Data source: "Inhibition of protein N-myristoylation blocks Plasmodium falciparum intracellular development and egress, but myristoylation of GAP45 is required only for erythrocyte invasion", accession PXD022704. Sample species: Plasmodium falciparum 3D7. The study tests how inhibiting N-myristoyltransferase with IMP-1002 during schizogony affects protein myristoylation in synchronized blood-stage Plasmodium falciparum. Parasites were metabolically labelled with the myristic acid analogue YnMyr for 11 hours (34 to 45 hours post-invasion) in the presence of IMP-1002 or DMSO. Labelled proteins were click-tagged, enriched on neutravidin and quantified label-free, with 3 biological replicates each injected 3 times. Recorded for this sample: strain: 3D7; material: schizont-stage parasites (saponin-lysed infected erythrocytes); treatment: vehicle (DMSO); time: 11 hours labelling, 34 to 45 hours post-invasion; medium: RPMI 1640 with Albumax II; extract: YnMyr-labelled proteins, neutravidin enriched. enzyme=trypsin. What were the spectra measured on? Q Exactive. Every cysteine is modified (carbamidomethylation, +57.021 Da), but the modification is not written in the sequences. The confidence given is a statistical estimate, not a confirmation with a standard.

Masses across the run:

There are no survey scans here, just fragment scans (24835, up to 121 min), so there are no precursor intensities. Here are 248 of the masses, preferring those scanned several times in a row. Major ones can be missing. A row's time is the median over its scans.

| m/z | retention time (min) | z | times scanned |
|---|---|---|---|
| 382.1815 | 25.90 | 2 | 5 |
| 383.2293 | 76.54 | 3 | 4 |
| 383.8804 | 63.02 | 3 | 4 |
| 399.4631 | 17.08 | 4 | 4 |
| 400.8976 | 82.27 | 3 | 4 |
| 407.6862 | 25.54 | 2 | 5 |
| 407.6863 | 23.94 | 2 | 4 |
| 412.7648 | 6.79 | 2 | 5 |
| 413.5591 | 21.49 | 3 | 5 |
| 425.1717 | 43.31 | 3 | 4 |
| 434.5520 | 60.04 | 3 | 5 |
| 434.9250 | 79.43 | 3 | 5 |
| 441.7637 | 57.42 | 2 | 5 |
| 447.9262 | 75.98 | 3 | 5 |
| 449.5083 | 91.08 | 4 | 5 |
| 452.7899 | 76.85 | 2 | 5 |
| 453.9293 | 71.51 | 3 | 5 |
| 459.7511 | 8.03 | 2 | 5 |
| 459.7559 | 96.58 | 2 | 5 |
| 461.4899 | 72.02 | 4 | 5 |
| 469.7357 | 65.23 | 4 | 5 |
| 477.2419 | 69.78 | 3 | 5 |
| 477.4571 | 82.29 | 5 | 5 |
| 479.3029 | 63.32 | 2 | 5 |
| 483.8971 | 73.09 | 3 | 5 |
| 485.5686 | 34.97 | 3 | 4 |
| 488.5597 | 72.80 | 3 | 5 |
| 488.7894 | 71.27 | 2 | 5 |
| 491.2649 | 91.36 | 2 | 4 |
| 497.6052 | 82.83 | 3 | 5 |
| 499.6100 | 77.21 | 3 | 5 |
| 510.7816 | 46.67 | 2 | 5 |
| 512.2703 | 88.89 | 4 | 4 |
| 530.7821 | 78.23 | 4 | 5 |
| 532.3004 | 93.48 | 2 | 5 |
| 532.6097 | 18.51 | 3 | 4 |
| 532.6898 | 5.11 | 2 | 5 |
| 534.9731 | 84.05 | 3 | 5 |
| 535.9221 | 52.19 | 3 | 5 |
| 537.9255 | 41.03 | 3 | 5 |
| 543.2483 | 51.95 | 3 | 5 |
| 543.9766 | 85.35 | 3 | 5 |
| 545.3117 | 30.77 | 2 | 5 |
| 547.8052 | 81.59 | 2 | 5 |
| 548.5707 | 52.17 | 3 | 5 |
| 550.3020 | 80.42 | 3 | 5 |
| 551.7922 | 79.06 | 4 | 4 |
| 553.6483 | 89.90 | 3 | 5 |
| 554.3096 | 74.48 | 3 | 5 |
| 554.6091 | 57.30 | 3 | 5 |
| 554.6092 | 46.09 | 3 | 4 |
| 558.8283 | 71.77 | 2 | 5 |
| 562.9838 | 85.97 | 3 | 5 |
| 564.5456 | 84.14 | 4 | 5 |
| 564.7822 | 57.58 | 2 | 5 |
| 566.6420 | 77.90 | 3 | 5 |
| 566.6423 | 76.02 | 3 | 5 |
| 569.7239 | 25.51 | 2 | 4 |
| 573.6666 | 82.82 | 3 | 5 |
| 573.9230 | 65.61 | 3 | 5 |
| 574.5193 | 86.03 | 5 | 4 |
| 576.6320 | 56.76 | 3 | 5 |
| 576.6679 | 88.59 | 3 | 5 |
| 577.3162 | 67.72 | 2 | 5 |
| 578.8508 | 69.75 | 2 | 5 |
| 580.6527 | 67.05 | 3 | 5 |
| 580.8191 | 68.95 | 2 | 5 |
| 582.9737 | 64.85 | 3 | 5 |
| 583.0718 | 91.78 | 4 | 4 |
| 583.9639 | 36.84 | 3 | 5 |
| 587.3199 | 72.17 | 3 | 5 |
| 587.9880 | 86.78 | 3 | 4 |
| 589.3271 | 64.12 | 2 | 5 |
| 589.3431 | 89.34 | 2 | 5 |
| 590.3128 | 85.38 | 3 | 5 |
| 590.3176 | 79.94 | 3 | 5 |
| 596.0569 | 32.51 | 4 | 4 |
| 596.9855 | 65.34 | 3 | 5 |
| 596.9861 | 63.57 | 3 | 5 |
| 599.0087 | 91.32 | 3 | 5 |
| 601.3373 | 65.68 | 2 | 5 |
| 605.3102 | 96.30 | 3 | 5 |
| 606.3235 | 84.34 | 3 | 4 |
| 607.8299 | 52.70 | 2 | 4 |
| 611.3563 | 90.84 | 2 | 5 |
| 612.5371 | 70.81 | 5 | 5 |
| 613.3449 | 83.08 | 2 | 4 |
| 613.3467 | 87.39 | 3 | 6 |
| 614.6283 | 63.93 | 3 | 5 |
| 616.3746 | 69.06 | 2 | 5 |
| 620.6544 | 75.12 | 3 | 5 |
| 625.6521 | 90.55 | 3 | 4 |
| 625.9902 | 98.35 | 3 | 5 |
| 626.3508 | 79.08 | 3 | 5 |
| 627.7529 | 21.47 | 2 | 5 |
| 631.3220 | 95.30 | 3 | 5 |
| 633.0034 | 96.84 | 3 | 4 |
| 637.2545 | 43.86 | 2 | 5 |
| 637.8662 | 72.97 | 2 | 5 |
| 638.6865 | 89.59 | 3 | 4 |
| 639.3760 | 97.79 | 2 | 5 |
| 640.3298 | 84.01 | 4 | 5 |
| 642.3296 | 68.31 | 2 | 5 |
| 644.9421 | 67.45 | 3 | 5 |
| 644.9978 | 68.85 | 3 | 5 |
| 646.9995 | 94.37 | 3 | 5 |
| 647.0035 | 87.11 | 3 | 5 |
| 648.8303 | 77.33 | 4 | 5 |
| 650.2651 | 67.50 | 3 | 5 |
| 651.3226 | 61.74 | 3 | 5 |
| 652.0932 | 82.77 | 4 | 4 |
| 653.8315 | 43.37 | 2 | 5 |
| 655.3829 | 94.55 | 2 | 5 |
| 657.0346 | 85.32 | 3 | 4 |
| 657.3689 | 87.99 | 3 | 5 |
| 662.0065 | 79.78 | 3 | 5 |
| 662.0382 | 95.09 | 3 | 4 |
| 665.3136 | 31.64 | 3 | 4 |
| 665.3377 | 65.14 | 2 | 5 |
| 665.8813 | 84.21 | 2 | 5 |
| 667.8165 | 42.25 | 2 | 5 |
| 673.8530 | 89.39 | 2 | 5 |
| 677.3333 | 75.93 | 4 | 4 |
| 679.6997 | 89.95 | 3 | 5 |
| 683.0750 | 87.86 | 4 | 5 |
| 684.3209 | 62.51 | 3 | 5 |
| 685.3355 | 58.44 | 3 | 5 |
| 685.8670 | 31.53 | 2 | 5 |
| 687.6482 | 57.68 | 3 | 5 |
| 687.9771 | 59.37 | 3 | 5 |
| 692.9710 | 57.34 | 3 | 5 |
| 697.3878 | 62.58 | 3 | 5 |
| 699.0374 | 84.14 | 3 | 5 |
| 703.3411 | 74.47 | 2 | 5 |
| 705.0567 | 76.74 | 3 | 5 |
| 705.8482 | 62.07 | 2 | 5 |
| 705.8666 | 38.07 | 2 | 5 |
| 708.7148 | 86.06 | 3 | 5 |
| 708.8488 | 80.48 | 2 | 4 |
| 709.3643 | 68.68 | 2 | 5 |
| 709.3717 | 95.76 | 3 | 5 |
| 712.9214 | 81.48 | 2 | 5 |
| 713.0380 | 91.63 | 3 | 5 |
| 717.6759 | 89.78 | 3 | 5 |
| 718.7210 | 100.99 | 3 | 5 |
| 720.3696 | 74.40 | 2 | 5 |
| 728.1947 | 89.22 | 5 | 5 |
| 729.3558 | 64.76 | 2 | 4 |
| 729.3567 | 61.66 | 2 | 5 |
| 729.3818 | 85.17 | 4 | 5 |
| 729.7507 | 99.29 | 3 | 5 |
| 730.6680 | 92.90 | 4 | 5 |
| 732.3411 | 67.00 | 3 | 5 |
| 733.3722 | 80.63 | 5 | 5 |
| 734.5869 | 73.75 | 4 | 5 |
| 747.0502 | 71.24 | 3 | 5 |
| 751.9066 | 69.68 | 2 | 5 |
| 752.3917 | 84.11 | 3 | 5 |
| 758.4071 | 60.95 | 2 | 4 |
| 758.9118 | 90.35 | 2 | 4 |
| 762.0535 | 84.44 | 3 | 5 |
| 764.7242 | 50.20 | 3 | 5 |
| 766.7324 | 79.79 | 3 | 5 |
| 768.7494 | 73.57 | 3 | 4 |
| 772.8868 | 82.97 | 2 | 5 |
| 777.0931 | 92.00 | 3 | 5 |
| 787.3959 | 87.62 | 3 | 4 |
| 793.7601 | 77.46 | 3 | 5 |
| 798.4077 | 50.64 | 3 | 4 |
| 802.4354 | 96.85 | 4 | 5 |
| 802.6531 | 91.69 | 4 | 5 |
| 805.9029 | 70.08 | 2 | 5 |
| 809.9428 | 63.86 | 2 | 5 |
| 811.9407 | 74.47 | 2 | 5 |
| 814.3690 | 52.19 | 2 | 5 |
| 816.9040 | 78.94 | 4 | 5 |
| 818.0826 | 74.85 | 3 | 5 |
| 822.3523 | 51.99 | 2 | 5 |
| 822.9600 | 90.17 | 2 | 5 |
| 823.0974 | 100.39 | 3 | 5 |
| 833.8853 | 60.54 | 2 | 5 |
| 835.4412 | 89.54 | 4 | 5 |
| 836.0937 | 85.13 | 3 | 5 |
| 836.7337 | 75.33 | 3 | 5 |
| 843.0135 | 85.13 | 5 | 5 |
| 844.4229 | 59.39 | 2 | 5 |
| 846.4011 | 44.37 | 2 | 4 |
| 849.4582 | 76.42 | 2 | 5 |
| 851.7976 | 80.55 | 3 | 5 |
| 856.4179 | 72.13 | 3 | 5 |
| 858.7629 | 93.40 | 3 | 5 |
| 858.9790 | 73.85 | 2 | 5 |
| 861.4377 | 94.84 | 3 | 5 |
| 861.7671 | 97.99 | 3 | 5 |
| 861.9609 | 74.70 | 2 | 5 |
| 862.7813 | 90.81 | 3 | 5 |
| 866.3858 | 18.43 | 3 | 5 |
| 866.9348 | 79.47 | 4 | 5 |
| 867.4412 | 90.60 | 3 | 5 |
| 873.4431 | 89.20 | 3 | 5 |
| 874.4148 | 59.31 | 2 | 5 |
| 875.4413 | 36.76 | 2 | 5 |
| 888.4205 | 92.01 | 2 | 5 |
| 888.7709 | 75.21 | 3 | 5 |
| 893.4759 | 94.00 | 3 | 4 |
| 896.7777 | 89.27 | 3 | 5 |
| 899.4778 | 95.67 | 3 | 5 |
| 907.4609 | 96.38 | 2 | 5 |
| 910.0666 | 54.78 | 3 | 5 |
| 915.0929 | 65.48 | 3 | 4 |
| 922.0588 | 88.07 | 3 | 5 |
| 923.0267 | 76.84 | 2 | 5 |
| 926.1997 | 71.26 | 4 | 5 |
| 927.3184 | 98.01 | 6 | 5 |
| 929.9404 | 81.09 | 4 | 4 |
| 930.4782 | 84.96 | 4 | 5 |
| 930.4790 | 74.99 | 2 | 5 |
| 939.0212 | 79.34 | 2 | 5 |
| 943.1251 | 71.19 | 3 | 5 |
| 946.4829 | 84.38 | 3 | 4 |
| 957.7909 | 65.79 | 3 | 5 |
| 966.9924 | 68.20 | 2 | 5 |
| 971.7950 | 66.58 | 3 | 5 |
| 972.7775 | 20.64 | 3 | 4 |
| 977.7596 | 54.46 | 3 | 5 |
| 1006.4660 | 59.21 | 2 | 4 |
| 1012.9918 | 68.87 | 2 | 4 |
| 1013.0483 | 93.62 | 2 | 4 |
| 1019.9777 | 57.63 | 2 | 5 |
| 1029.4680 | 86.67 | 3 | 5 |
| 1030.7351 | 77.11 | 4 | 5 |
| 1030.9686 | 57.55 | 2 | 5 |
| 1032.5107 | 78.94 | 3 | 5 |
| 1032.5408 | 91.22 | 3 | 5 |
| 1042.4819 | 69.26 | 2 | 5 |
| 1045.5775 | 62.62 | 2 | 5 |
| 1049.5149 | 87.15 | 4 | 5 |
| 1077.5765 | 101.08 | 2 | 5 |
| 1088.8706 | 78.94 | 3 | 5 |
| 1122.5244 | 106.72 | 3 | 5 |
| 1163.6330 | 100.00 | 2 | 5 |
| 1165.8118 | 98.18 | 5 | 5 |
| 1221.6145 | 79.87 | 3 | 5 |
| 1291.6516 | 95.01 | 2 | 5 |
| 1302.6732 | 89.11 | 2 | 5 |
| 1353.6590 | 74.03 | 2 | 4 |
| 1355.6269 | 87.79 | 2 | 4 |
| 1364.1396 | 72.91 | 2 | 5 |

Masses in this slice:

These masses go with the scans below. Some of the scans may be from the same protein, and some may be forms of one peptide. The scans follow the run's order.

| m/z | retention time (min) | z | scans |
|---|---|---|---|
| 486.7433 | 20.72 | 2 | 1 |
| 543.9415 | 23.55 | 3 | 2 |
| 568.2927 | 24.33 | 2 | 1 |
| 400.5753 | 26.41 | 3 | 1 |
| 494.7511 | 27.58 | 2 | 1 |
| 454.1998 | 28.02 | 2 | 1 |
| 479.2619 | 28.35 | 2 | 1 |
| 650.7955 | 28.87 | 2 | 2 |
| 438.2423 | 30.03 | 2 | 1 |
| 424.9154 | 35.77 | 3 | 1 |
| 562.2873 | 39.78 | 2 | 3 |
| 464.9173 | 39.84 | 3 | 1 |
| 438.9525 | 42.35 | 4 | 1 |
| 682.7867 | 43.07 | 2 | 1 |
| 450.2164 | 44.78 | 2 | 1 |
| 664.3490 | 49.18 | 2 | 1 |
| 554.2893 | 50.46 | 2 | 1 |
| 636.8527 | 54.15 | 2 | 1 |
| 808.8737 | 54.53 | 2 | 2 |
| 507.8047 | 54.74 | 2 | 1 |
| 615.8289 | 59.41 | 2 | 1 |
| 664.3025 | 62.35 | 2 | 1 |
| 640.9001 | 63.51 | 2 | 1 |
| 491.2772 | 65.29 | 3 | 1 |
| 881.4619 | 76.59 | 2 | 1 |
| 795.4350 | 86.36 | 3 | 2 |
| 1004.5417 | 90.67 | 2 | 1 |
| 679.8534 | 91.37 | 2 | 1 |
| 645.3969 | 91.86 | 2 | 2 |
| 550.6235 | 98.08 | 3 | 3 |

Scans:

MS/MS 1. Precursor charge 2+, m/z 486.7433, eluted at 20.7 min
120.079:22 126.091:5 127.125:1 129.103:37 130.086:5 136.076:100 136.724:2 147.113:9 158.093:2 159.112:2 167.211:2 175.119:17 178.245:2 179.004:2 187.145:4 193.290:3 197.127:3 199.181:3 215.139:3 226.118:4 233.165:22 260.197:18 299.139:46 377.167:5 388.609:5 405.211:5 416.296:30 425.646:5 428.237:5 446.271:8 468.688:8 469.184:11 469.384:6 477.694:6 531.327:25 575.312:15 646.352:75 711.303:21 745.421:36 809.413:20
Best match: YYDDLKR
Match probability: 90%
Protein: Plasmodium RESA N-terminal domain-containing protein (PF3D7_0424600, Q8IFM0)
Labelled peaks: y1 +R at 175.119, y3 +LK at 416.296, y4 +D at 531.327, y5 +D at 646.352, y6 +Y at 809.413, y6^2 at 405.211, y1-17 at 158.093, a2 at 299.139, Y immonium at 136.076

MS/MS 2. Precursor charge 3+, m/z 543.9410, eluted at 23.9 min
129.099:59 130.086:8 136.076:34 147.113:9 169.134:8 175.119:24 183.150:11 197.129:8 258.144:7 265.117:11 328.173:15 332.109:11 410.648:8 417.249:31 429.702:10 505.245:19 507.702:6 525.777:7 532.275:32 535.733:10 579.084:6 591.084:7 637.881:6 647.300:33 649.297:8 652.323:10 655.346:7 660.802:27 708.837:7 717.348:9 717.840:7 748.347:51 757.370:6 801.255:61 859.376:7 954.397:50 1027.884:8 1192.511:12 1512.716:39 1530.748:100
Best match: VPLKNSDQTDDIER
Match probability: 99%
Protein: Dynamin-like protein (PF3D7_1145400, Q8IHR4)
Labelled peaks: y1 +R at 175.119, y3 +IE at 417.249, y4 +D at 532.275, y5 +D at 647.300, y6 +T at 748.347, y10 at 1192.511, y11^2 +K at 660.802, y12^2 +L at 717.348, y13 +P at 1530.748, b2 +VP at 197.129, y7-17 at 859.376, y7-18^2 at 429.702, y12-17^2 at 708.837, y13-18 at 1512.716, y13-17^2 at 757.370, a2 at 169.134, internal-TDD at 332.109, internal-PLKNSD at 655.346

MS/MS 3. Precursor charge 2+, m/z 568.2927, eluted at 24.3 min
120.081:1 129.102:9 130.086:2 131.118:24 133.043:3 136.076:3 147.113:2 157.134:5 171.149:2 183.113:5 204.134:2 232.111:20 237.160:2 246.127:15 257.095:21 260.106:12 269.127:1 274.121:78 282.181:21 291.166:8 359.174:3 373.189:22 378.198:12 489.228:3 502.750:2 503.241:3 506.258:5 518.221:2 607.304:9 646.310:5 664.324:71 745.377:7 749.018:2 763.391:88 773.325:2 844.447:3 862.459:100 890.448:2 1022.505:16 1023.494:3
Best match: ICVVGTQSSGK
Match probability: 99%
Protein: Dynamin-like protein (PF3D7_1145400, Q8IHR4)
Labelled peaks: y1 +K at 147.113, y2 +G at 204.134, y3 +S at 291.166, y4 +S at 378.198, y5 +Q at 506.258, y6 +T at 607.304, y7 +G at 664.324, y8 +V at 763.391, y9 +V at 862.459, y10 +C at 1022.505, b2 +IC at 274.121, b3 +V at 373.189, y1-18 at 129.102, y1-17 at 130.086, y5-17 at 489.228, y7-18 at 646.310, y8-18 at 745.377, y9-18 at 844.447, y10-18^2 at 502.750, y10-17^2 at 503.241, a2 at 246.127, internal-CV-28 at 232.111, internal-CV at 260.106, internal-CVV at 359.174, C(cam) immonium at 133.043

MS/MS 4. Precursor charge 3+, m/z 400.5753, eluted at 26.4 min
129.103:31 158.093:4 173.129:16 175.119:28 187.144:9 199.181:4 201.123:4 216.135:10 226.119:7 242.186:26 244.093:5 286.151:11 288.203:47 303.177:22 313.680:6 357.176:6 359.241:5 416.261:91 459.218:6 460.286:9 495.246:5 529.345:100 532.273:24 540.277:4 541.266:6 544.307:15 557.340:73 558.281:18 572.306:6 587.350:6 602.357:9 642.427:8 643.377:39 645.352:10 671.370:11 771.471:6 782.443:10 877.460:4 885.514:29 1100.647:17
Best match: VSKNEIILQR
Match probability: 99%
Protein: Eukaryotic translation initiation factor 3 subunit E (PF3D7_0528200, Q8I3I5)
Labelled peaks: y1 +R at 175.119, y2 +Q at 303.177, y3 +L at 416.261, y4 +I at 529.345, y5 +I at 642.427, y6 +E at 771.471, y7 +N at 885.514, y9 +SK at 1100.647, b5 at 558.281, b6 +I at 671.370, y1-17 at 158.093, y2-17 at 286.151, b5-18 at 540.277, b5-17 at 541.266, a6 at 643.377, internal-SK at 216.135, internal-NE at 244.093, internal-NEI at 357.176, internal-SKNE at 459.218

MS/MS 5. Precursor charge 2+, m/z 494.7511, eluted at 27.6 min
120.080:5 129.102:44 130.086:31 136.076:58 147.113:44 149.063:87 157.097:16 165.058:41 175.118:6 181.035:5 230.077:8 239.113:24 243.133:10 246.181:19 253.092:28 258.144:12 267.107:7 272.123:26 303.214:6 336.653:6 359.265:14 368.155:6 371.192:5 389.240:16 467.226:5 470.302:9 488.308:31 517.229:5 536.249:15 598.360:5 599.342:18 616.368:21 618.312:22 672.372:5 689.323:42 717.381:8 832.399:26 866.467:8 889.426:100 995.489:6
Best match: VGDVNDLEK
Match probability: 99%
Protein: Eukaryotic translation initiation factor 3 subunit E (PF3D7_0528200, Q8I3I5)
Labelled peaks: y1 +K at 147.113, y3 +LE at 389.240, y5 +ND at 618.312, y6 +V at 717.381, y7 +D at 832.399, y8 +G at 889.426, b2 +VG at 157.097, b3 +D at 272.123, b4 +V at 371.192, y1-17 at 130.086, y2-18 at 258.144, b5-18 at 467.226, a2 at 129.102, internal-ND at 230.077, internal-LE at 243.133

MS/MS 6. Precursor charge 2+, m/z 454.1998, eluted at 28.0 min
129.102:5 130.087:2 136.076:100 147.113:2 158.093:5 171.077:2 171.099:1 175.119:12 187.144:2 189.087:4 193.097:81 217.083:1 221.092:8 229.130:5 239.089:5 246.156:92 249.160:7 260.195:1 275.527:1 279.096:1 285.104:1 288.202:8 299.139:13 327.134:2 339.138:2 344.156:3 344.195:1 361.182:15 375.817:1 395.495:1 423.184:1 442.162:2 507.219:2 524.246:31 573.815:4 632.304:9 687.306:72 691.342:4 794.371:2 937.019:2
Best match: GYYYDAR
Match probability: 98%
Protein: Bax inhibitor 1, putative (PF3D7_1248500, Q8I4U9)
Labelled peaks: y1 +R at 175.119, y2 +A at 246.156, y3 +D at 361.182, y4 +Y at 524.246, y5 +Y at 687.306, y5^2 at 344.156, b2 +GY at 221.092, y1-17 at 158.093, y2-17 at 229.130, y4-17 at 507.219, a2 at 193.097, internal-YD at 279.096, internal-YY-28 at 299.139, internal-YY at 327.134, internal-YYD at 442.162, Y immonium at 136.076

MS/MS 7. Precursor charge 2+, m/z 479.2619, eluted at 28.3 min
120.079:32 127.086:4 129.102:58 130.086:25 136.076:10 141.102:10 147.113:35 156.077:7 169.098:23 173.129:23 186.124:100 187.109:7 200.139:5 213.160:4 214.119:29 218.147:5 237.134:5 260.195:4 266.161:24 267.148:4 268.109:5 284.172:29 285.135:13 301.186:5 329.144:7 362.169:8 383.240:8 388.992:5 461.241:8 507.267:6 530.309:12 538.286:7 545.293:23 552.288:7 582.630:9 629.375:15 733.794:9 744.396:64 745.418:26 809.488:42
Best match: NVDVFVHK
Match probability: 99%
Protein: Uncharacterized protein (PF3D7_0505700, Q8I445)
Labelled peaks: y1 +K at 147.113, y2 +H at 284.172, y3 +V at 383.240, y4 +F at 530.309, y5 +V at 629.375, y6 +D at 744.396, b2 +NV at 214.119, b3 +D at 329.144, y1-18 at 129.102, y1-17 at 130.086, y2-18 at 266.161, y2-17 at 267.148, a2 at 186.124, internal-VH at 237.134, internal-DVF at 362.169, internal-VDVF at 461.241, F immonium at 120.079

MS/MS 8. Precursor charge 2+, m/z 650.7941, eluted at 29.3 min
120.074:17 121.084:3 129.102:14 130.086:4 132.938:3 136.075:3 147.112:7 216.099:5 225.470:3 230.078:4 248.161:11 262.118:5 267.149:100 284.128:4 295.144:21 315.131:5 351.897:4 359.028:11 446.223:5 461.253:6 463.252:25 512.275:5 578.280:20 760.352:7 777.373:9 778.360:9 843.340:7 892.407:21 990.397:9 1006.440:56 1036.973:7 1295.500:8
Best match: FFNDQADNTTK
Match probability: 99%
Protein: Merozoite surface protein P41 (PF41, Q8I1Y0)
Labelled peaks: y1 +K at 147.112, y2 +T at 248.161, y4 +NT at 463.252, y5 +D at 578.280, y7 +QA at 777.373, y8 +D at 892.407, y9 +N at 1006.440, b2 +FF at 295.144, y1-18 at 129.102, y1-17 at 130.086, y4-17 at 446.223, y7-17 at 760.352, a2 at 267.149, internal-NT at 216.099, internal-ND at 230.078, internal-FN at 262.118, internal-DQA at 315.131

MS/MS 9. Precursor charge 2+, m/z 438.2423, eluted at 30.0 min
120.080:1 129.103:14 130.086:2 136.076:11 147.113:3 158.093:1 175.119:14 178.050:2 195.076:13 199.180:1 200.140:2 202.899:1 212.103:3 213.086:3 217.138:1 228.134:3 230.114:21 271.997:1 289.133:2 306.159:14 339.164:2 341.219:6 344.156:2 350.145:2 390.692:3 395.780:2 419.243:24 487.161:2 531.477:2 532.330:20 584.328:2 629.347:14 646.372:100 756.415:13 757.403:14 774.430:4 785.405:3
Best match: TQNLIMR
Match probability: 99%
Protein: Eukaryotic translation initiation factor 3 subunit E (PF3D7_0528200, Q8I3I5)
Labelled peaks: y1 +R at 175.119, y2 +M at 306.159, y3 +I at 419.243, y4 +L at 532.330, y5 +N at 646.372, y6 +Q at 774.430, b2 +TQ at 230.114, b3 +N at 344.156, y1-17 at 158.093, y2-17 at 289.133, y5-17 at 629.347, y6-17 at 757.403, b2-18 at 212.103, b2-17 at 213.086, internal-NL-28 at 200.140, internal-NL at 228.134, internal-NLI at 341.219

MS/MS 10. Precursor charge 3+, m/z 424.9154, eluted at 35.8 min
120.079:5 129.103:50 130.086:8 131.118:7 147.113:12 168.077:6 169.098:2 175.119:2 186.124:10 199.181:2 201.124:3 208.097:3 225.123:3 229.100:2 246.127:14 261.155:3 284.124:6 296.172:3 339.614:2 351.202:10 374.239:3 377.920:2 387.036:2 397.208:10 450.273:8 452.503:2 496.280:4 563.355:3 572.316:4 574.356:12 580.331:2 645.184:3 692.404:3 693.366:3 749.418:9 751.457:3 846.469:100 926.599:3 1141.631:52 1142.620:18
Best match: IQGKPGELVGFK
Match probability: 99%
Protein: Merozoite surface protein P41 (PF41, Q8I1Y0)
Labelled peaks: y1 +K at 147.113, y3 +GF at 351.202, y4 +V at 450.273, y5 +L at 563.355, y6 +E at 692.404, y7 +G at 749.418, y8 +P at 846.469, y11^2 +QGK at 580.331, y1-18 at 129.103, y1-17 at 130.086, y11-18 at 1141.631, y11-17 at 1142.620, b2-17 at 225.123, b7-17 at 693.366, internal-GK at 186.124, internal-PGE at 284.124, internal-PGEL at 397.208, internal-PGELV at 496.280, F immonium at 120.079

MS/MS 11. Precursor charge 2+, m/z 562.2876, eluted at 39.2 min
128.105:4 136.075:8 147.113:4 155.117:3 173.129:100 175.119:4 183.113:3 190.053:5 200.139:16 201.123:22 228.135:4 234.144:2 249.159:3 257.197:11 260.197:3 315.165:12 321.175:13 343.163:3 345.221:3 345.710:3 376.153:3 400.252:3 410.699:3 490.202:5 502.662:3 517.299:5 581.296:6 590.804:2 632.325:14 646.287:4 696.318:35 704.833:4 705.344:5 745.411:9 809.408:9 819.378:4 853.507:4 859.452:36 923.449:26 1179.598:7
Best match: SINIDM(+15.99)ISSK
Match probability: 99%
Protein: Eukaryotic translation initiation factor 3 subunit E (PF3D7_0528200, Q8I3I5)
Labelled peaks: y1 +K at 147.113, y2 +S at 234.144, y3 +S at 321.175, y5 +M(+15.99)I at 581.296, y6 +D at 696.318, y7 +I at 809.408, y8 +N at 923.449, b2 +SI at 201.123, b3 +N at 315.165, y5-64 at 517.299, y6-64 at 632.325, y7-64 at 745.411, y8-64 at 859.452, b2-18 at 183.113, a2 at 173.129, internal-IN-28 at 200.139, internal-IN at 228.135, internal-NID at 343.163, internal-IDM(+15.99) at 376.153

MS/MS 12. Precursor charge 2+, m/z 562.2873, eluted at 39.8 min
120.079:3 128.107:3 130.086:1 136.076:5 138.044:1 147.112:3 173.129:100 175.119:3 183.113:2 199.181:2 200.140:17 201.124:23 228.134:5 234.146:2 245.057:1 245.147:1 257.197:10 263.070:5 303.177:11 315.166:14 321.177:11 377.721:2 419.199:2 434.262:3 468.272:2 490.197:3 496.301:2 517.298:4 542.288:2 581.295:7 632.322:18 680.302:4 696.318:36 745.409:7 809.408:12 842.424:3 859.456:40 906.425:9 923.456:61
Same precursor as scan 11. Recurring here: scan 11's b3, y1, y2, y3, y5, y6, y7 and y8.
Best match: SINIDM(+15.99)ISSK
Match probability: 99%
Protein: Eukaryotic translation initiation factor 3 subunit E (PF3D7_0528200, Q8I3I5)
Labelled peaks: y1 +K at 147.112, y2 +S at 234.146, y3 +S at 321.177, y4 +I at 434.262, y5 +M(+15.99) at 581.295, y6 +D at 696.318, y7 +I at 809.408, y8 +N at 923.456, b2 +SI at 201.124, b3 +N at 315.166, y1-17 at 130.086, y5-64 at 517.298, y6-64 at 632.322, y7-64 at 745.409, y8-64 at 859.456, y8-17 at 906.425, b2-18 at 183.113, a2 at 173.129, internal-IN-28 at 200.140, internal-IN at 228.134, internal-DM(+15.99) at 263.070, internal-NIDM(+15.99) at 490.197

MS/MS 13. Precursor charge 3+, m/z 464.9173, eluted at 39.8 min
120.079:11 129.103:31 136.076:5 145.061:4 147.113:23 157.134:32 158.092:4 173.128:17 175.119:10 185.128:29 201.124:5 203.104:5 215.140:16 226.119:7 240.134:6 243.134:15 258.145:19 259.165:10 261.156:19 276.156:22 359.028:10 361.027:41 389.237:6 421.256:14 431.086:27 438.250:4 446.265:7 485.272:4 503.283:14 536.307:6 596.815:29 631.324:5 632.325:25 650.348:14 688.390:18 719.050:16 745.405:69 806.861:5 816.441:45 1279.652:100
Best match: ISGEDKINFIEK
Match probability: 99%
Protein: Aminomethyltransferase, mitochondrial, putative (PF3D7_1365500, Q8I6T0)
Labelled peaks: y1 +K at 147.113, y2 +E at 276.156, y3 +I at 389.237, y4 +F at 536.307, y5 +N at 650.348, y7^2 +KI at 446.265, y10^2 +GED at 596.815, y11 +S at 1279.652, b2 +IS at 201.124, b3 +G at 258.145, y1-18 at 129.103, y11-18^2 at 631.324, b3-18 at 240.134, a2 at 173.128, F immonium at 120.079

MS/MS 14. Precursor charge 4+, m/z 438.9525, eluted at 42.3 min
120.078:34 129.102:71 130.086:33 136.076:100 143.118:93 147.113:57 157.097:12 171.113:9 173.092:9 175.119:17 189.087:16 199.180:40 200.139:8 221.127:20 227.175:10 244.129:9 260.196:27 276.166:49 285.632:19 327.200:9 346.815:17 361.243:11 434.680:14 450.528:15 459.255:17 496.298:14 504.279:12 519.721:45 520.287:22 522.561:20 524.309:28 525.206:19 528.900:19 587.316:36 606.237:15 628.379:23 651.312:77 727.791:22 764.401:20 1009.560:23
Best match: no reliable match

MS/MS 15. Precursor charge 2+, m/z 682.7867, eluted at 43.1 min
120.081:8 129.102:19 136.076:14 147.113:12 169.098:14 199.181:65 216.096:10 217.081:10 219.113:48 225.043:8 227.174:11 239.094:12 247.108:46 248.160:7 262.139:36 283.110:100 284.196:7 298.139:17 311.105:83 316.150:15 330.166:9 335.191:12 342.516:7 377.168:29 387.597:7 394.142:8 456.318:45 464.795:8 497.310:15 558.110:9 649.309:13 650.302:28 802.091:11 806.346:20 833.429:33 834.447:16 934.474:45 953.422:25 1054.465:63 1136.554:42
Best match: M(+15.99)YTFSDNIDDK
Match probability: 99%
Protein: Eukaryotic translation initiation factor 3 subunit E (PF3D7_0528200, Q8I3I5)
Labelled peaks: y1 +K at 147.113, y2 +D at 262.139, y3 +D at 377.168, y7 at 806.346, y8 +F at 953.422, y9 +T at 1054.465, b2 +M(+15.99)Y at 311.105, y1-18 at 129.102, b2-64 at 247.108, b3-18 at 394.142, a2 at 283.110, F immonium at 120.081, Y immonium at 136.076

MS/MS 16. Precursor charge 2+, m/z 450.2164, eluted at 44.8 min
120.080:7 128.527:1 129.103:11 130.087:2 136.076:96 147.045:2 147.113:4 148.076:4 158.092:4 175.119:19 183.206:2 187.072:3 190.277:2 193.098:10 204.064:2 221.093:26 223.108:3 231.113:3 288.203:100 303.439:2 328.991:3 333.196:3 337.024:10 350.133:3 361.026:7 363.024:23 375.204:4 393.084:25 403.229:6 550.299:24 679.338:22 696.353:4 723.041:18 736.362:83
Best match: YGEFDLR
Match probability: 99%
Protein: Sodium/hydrogen exchanger (PF3D7_1303500, Q8IET0)
Labelled peaks: y1 +R at 175.119, y2 +L at 288.203, y3 +D at 403.229, y4 +F at 550.299, y5 +E at 679.338, y6 +G at 736.362, b2 +YG at 221.093, b3 +E at 350.133, y1-17 at 158.092, a2 at 193.098, internal-GE at 187.072, F immonium at 120.080, Y immonium at 136.076

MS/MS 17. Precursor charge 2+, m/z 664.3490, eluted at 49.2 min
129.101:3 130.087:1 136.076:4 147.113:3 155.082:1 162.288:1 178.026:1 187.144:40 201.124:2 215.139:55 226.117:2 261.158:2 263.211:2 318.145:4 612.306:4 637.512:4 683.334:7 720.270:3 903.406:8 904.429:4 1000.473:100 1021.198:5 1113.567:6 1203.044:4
Best match: TLIPGYASYTNK
Match probability: 99%
Protein: Merozoite surface protein P41 (PF41, Q8I1Y0)
Labelled peaks: y1 +K at 147.113, y2 +N at 261.158, y5 +SYT at 612.306, y6 +A at 683.334, y8 +GY at 903.406, y9 +P at 1000.473, y10 +I at 1113.567, b2 +TL at 215.139, y1-18 at 129.101, y1-17 at 130.087, a2 at 187.144, internal-PG at 155.082, internal-PGY at 318.145, Y immonium at 136.076

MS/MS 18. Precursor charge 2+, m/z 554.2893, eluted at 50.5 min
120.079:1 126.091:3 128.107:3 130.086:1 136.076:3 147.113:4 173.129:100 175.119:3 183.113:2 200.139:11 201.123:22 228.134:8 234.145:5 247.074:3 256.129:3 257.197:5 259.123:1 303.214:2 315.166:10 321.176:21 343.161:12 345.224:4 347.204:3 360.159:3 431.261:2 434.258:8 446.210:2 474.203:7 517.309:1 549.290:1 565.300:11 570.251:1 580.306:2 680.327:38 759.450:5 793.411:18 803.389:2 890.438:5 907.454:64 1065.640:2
Relative to scan 12, this peptide measures about 16.00 Da lighter. Recurring here: scan 12's b2, b3, y1, y2, y3 and y4. Moved by the same mass: scan 12's y5 to 565.300, y6 to 680.327, y7 to 793.411, y8 to 907.454.
Best match: SINIDMISSK
Match probability: 99%
Protein: Eukaryotic translation initiation factor 3 subunit E (PF3D7_0528200, Q8I3I5)
Labelled peaks: y1 +K at 147.113, y2 +S at 234.145, y3 +S at 321.176, y4 +I at 434.258, y5 +M at 565.300, y6 +D at 680.327, y7 +I at 793.411, y8 +N at 907.454, b2 +SI at 201.123, b3 +N at 315.166, y1-17 at 130.086, b2-18 at 183.113, a2 at 173.129, internal-IN-28 at 200.139, internal-IN at 228.134, internal-DM at 247.074, internal-NID at 343.161, internal-IDM at 360.159, internal-NIDM at 474.203

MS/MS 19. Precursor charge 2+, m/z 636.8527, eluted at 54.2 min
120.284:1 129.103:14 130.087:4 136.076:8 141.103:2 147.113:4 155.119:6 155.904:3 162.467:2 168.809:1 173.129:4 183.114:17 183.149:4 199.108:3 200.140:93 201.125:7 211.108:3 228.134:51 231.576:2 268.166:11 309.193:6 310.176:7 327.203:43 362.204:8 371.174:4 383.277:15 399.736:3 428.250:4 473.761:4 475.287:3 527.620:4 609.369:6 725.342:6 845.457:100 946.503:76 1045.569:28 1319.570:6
Best match: NLVTPICLGSAK
Match probability: 99%
Protein: Elongation factor G, mitochondrial (PF3D7_1233000, Q8I592)
Labelled peaks: y1 +K at 147.113, y4 +GSA at 362.204, y5 +L at 475.287, y8 +PIC at 845.457, y9 +T at 946.503, y10 +V at 1045.569, b2 +NL at 228.134, b3 +V at 327.203, b4 +T at 428.250, y1-18 at 129.103, y1-17 at 130.087, y2-17 at 201.125, b2-17 at 211.108, b3-18 at 309.193, b3-17 at 310.176, a2 at 200.140, internal-TP at 199.108, internal-PIC at 371.174

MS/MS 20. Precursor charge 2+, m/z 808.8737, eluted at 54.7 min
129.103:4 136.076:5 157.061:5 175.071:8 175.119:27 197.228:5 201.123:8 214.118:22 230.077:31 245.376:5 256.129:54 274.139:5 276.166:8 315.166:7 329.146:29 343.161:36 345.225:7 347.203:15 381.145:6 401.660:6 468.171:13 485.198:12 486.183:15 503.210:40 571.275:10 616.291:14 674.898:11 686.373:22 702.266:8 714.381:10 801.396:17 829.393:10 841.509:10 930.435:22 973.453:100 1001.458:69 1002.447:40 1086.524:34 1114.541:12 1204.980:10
Best match: not identified

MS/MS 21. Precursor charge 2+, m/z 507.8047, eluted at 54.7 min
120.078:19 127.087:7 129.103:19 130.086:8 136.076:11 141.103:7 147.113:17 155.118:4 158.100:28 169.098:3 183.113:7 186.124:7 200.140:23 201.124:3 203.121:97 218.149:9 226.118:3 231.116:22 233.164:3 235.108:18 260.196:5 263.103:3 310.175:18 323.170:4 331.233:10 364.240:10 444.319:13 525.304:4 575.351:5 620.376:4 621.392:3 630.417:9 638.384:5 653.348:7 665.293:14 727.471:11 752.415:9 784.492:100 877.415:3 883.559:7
Best match: MVGPSVLALK
Match probability: 99%
Protein: Phospholipid or glycerol acyltransferase, putative (PF3D7_0914200, Q8I310)
Labelled peaks: y1 +K at 147.113, y2 +L at 260.196, y3 +A at 331.233, y4 +L at 444.319, y6 +SV at 630.417, y7 +P at 727.471, y7^2 at 364.240, y8 +G at 784.492, y9 +V at 883.559, b2 +MV at 231.116, y1-18 at 129.103, y1-17 at 130.086, a2 at 203.121

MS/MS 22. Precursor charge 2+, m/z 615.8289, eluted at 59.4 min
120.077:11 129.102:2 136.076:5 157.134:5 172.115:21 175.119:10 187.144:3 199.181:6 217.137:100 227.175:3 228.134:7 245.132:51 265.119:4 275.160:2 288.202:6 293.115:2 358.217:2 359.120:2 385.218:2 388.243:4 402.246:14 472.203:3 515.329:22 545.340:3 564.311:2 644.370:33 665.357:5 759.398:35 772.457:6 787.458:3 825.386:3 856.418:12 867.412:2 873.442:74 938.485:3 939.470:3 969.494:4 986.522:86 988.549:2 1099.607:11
Best match: MLLNDEINLR
Match probability: 99%
Protein: Dynamin-like protein (PF3D7_1145400, Q8IHR4)
Labelled peaks: y1 +R at 175.119, y2 +L at 288.202, y3 +N at 402.246, y4 +I at 515.329, y5 +E at 644.370, y6 +D at 759.398, y7 +N at 873.442, y8 +L at 986.522, y9 +L at 1099.607, b2 +ML at 245.132, b3 +L at 358.217, y3-17 at 385.218, y7-17 at 856.418, y8-17 at 969.494, a2 at 217.137, internal-LL-28 at 199.181, internal-LL at 227.175, internal-LN at 228.134, internal-NDE at 359.120, internal-LNDE at 472.203

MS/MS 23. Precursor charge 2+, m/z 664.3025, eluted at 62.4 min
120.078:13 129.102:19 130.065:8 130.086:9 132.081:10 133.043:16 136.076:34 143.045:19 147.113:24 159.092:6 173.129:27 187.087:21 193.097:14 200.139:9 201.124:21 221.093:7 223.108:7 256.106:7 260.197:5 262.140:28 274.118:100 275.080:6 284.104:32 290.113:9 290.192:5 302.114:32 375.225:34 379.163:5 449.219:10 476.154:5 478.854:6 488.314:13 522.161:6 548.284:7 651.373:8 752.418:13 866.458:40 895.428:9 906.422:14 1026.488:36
Best match: DWCNTYLLDK
Match probability: 99%
Protein: Eukaryotic translation initiation factor 3 subunit E (PF3D7_0528200, Q8I3I5)
Labelled peaks: y1 +K at 147.113, y2 +D at 262.140, y3 +L at 375.225, y4 +L at 488.314, y5 +Y at 651.373, y6 +T at 752.418, y7 +N at 866.458, y8 +C at 1026.488, b2 +DW at 302.114, y1-18 at 129.102, y1-17 at 130.086, b2-18 at 284.104, a2 at 274.118, internal-CN at 275.080, internal-NTY at 379.163, C(cam) immonium at 133.043, Y immonium at 136.076, W immonium at 159.092

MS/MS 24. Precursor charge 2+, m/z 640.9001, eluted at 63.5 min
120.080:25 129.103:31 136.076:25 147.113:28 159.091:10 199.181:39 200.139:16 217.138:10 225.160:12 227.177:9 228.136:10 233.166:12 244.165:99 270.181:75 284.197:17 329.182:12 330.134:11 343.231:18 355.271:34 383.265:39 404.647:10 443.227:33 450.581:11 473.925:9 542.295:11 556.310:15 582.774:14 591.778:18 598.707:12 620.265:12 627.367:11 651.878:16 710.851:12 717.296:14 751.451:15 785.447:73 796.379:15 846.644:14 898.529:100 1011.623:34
Best match: VGILINTNIVPK
Match probability: 99%
Protein: Aminomethyltransferase, mitochondrial, putative (PF3D7_1365500, Q8I6T0)
Labelled peaks: y1 +K at 147.113, y2 +P at 244.165, y3 +V at 343.231, y7 at 785.447, y8 +I at 898.529, y9 +L at 1011.623, b3 +VGI at 270.181, b4 +L at 383.265, a2 at 129.103, a4 at 355.271, internal-IL-28 at 199.181, internal-IN-28 at 200.139, internal-IL at 227.177, internal-IN at 228.136, internal-GIL at 284.197, internal-INT at 329.182, internal-INTN at 443.227

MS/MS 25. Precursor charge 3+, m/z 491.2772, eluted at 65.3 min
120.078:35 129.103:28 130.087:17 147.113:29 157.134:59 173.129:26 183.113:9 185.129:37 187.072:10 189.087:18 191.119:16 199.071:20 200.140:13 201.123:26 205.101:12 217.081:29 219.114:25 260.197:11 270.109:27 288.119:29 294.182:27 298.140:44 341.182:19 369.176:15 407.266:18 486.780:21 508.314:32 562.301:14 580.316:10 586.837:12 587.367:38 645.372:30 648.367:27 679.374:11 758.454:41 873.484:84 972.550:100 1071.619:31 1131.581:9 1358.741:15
Best match: IADTVVDLHTIFK
Match probability: 99%
Protein: Syntaxin, Qa-SNARE family (PF3D7_1243000, Q8I4Z9)
Labelled peaks: y1 +K at 147.113, y2 +F at 294.182, y3 +I at 407.266, y4 +T at 508.314, y5 +H at 645.372, y6 +L at 758.454, y7 +D at 873.484, y8 +V at 972.550, y8^2 at 486.780, y9 +V at 1071.619, y10^2 +T at 586.837, y12 +AD at 1358.741, b2 +IA at 185.129, y1-18 at 129.103, y1-17 at 130.087, a2 at 157.134, internal-TV-28 at 173.129, internal-TV-18 at 183.113, internal-AD at 187.072, internal-DT-28 at 189.087, internal-DT-18 at 199.071, internal-TV at 201.123, internal-DT at 217.081, internal-ADT-18 at 270.109, internal-ADT at 288.119

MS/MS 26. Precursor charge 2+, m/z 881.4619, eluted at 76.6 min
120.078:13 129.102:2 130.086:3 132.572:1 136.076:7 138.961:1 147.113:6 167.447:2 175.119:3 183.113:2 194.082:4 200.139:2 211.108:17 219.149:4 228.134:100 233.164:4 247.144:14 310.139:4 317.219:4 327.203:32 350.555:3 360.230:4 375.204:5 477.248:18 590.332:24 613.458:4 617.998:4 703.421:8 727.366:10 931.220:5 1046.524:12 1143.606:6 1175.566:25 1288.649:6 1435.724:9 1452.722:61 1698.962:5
Best match: VQVFIENNDILCGLK
Match probability: 99%
Protein: Dynamin-like protein (PF3D7_1145400, Q8IHR4)
Labelled peaks: y1 +K at 147.113, y3 +GL at 317.219, y4 +C at 477.248, y5 +L at 590.332, y6 +I at 703.421, y9 +NND at 1046.524, y10 +E at 1175.566, y11 +I at 1288.649, y12 +F at 1435.724, b2 +VQ at 228.134, b3 +V at 327.203, y1-18 at 129.102, y1-17 at 130.086, b2-17 at 211.108, a2 at 200.139, internal-VF-28 at 219.149, internal-VF at 247.144, internal-VFI at 360.230, internal-QVF at 375.204, F immonium at 120.078

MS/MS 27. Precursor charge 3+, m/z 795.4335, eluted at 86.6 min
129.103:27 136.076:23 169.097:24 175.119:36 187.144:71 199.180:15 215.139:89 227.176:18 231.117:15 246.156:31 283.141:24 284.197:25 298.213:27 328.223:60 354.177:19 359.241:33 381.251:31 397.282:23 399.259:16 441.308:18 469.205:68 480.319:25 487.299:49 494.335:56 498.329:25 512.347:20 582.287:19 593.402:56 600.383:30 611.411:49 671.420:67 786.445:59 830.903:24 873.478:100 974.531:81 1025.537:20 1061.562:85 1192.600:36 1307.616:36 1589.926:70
Best match: TIILAVLPANADMSTSDALQIAR
Match probability: 99%
Protein: Dynamin-like protein (PF3D7_1145400, Q8IHR4)
Labelled peaks: y1 +R at 175.119, y2 +A at 246.156, y3 +I at 359.241, y4 +Q at 487.299, y5 +L at 600.383, y6 +A at 671.420, y7 +D at 786.445, y8 +S at 873.478, y9 +T at 974.531, y10 +S at 1061.562, y11 +M at 1192.600, y12 +D at 1307.616, y16^2 at 830.903, b2 +TI at 215.139, b3 +I at 328.223, b4 +L at 441.308, b5 +A at 512.347, b6 +V at 611.411, b5-18 at 494.335, b6-18 at 593.402, a2 at 187.144, internal-PA at 169.097, internal-II-28 at 199.180, internal-II at 227.176, internal-PAN at 283.141, internal-LAV at 284.197, internal-ILA at 298.213, internal-PANA at 354.177, internal-AVLP at 381.251, internal-ILAV at 397.282, internal-PANAD at 469.205

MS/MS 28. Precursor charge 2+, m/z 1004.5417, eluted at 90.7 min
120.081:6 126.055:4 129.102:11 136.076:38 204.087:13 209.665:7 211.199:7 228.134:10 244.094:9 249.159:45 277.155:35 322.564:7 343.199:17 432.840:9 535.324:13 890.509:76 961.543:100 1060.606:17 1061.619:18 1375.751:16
Best match: IYLNESDLVAGANIAGFLK
Match probability: 90%
Protein: Glutamate dehydrogenase (PF3D7_1430700, Q8ILF7)
Labelled peaks: y5 at 535.324, y9 at 890.509, y10 +A at 961.543, y11 +V at 1060.606, y14 +SDL at 1375.751, b2 +IY at 277.155, y1-18 at 129.102, a2 at 249.159, internal-LN at 228.134, internal-NE at 244.094, F immonium at 120.081, Y immonium at 136.076

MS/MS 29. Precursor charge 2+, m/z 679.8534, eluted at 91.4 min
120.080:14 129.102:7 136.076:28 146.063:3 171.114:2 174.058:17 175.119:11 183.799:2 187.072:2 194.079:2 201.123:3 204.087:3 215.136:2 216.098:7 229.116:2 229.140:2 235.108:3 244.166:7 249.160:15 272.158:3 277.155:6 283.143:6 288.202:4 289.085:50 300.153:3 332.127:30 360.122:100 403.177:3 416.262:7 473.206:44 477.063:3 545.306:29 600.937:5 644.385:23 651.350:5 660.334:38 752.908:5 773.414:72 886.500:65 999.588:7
Best match: (+42.01)-MDALILDEQIR
Match probability: 99%
Protein: ER membrane protein complex subunit 3 (PF3D7_1360200, Q8IDA3)
Labelled peaks: y1 +R at 175.119, y2 +I at 288.202, y3 +Q at 416.262, y4 +E at 545.306, y5 +D at 660.334, y6 +L at 773.414, y7 +I at 886.500, y8 +L at 999.588, b1 +(+42.01)-M at 174.058, b2 +D at 289.085, b3 +A at 360.122, b4 +L at 473.206, a1 at 146.063, a3 at 332.127, internal-DA at 187.072, internal-LD-28 at 201.123, internal-LD at 229.116, internal-DAL at 300.153

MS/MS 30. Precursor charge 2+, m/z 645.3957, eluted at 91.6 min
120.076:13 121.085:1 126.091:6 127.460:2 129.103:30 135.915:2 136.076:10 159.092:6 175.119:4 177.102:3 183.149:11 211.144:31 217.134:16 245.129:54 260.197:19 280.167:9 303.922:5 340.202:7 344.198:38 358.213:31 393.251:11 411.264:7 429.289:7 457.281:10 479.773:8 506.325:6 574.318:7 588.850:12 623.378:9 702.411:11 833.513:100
Best match: LPFVPLSIYKL
Match probability: 99%
Protein: Aminomethyltransferase, mitochondrial, putative (PF3D7_1365500, Q8I6T0)
Labelled peaks: y2 +KL at 260.197, y5 +SIY at 623.378, y7 +PL at 833.513, y10^2 +PFV at 588.850, b2 +LP at 211.144, b3 +F at 358.213, b4 +V at 457.281, b3-18 at 340.202, a2 at 183.149, a4 at 429.289, internal-PF-28 at 217.134, internal-PF at 245.129, internal-PFV at 344.198, Y immonium at 136.076

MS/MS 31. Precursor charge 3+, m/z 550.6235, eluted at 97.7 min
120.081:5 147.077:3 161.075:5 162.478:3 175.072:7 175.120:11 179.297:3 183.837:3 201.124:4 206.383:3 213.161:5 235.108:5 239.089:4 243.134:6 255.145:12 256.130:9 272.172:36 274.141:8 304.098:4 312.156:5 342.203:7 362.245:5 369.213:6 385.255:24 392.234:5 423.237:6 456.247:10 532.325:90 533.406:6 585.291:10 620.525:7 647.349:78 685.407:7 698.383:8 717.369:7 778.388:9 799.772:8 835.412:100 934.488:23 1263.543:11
Best match: SSVLESIVGMDFLPR
Match probability: 99%
Protein: Dynamin-like protein (PF3D7_1145400, Q8IHR4)
Labelled peaks: y1 +R at 175.120, y2 +P at 272.172, y3 +L at 385.255, y4 +F at 532.325, y5 +D at 647.349, y6 +M at 778.388, y7 +G at 835.412, y8 +V at 934.488, b2 +SS at 175.072, b3 +V at 274.141, y2-17 at 255.145, b3-18 at 256.130, b4-18 at 369.213, b6-18 at 585.291, b7-18 at 698.383, a2 at 147.077, internal-SI at 201.124, internal-VL at 213.161, internal-LE at 243.134, internal-GMD at 304.098, internal-VLE at 342.203, F immonium at 120.081

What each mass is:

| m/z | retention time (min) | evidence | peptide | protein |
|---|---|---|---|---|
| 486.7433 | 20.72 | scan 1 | YYDDLKR | Plasmodium RESA N-terminal domain-containing protein (Q8IFM0) |
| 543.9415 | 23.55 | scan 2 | VPLKNSDQTDDIER | Dynamin-like protein (Q8IHR4) |
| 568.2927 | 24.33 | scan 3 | ICVVGTQSSGK | Dynamin-like protein (Q8IHR4) |
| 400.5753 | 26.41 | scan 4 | VSKNEIILQR | Eukaryotic translation initiation factor 3 subunit E (Q8I3I5) |
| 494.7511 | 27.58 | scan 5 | VGDVNDLEK | Eukaryotic translation initiation factor 3 subunit E (Q8I3I5) |
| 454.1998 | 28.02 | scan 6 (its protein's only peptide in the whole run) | GYYYDAR | Bax inhibitor 1, putative (Q8I4U9) (rests on one peptide) |
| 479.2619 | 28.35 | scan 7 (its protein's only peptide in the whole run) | NVDVFVHK | Uncharacterized protein (Q8I445) (rests on one peptide) |
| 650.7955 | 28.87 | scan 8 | FFNDQADNTTK | PF41 |
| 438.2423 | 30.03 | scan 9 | TQNLIMR | Eukaryotic translation initiation factor 3 subunit E (Q8I3I5) |
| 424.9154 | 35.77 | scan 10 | IQGKPGELVGFK | PF41 |
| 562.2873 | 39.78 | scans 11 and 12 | SINIDM(+15.99)ISSK | Eukaryotic translation initiation factor 3 subunit E (Q8I3I5) |
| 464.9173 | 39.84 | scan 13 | ISGEDKINFIEK | Aminomethyltransferase, mitochondrial, putative (Q8I6T0) |
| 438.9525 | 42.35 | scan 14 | not assigned | - |
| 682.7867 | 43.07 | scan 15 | M(+15.99)YTFSDNIDDK | Eukaryotic translation initiation factor 3 subunit E (Q8I3I5) |
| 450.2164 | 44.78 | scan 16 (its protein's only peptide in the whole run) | YGEFDLR | Sodium/hydrogen exchanger (Q8IET0) (rests on one peptide) |
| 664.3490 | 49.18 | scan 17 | TLIPGYASYTNK | PF41 |
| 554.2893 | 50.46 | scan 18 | SINIDMISSK | Eukaryotic translation initiation factor 3 subunit E (Q8I3I5) |
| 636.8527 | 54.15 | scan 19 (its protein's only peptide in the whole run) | NLVTPICLGSAK | Elongation factor G, mitochondrial (Q8I592) (rests on one peptide) |
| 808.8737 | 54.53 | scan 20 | not assigned | - |
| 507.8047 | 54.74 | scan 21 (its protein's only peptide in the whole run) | MVGPSVLALK | Phospholipid or glycerol acyltransferase, putative (Q8I310) (rests on one peptide) |
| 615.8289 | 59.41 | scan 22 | MLLNDEINLR | Dynamin-like protein (Q8IHR4) |
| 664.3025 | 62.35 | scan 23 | DWCNTYLLDK | Eukaryotic translation initiation factor 3 subunit E (Q8I3I5) |
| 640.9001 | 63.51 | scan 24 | VGILINTNIVPK | Aminomethyltransferase, mitochondrial, putative (Q8I6T0) |
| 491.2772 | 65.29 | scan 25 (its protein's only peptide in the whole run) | IADTVVDLHTIFK | Syntaxin, Qa-SNARE family (Q8I4Z9) (rests on one peptide) |
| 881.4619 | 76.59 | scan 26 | VQVFIENNDILCGLK | Dynamin-like protein (Q8IHR4) |
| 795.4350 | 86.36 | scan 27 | TIILAVLPANADMSTSDALQIAR | Dynamin-like protein (Q8IHR4) |
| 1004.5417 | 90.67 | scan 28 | IYLNESDLVAGANIAGFLK | Glutamate dehydrogenase (Q8ILF7) |
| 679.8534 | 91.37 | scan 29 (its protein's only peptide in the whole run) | (+42.01)-MDALILDEQIR | ER membrane protein complex subunit 3 (Q8IDA3) (rests on one peptide) |
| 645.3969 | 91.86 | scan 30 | LPFVPLSIYKL | Aminomethyltransferase, mitochondrial, putative (Q8I6T0) |
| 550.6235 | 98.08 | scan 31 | SSVLESIVGMDFLPR | Dynamin-like protein (Q8IHR4) |

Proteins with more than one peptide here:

- Scans 2, 3, 22, 26, 27 and 31: 6 peptides of Dynamin-like protein (PF3D7_1145400, Q8IHR4). These scans cover residues 33-58, 147-160, 175-197, 225-234 and 359-373 of its 837 residues.
- Scans 4, 5, 9, 11, 12, 15, 18 and 23: 6 peptides of Eukaryotic translation initiation factor 3 subunit E (PF3D7_0528200, Q8I3I5). These scans cover residues 34-42, 113-122, 125-135, 239-248, 396-405 and 454-460 of its 517 residues.
- Scans 8, 10 and 17: 3 peptides of Merozoite surface protein P41 (PF41, Q8I1Y0). These scans cover residues 175-185, 272-283 and 312-323 of its 378 residues.
- Scans 13, 24 and 30: 3 peptides of Aminomethyltransferase, mitochondrial, putative (PF3D7_1365500, Q8I6T0). These scans cover residues 85-96, 322-333 and 396-406 of its 406 residues.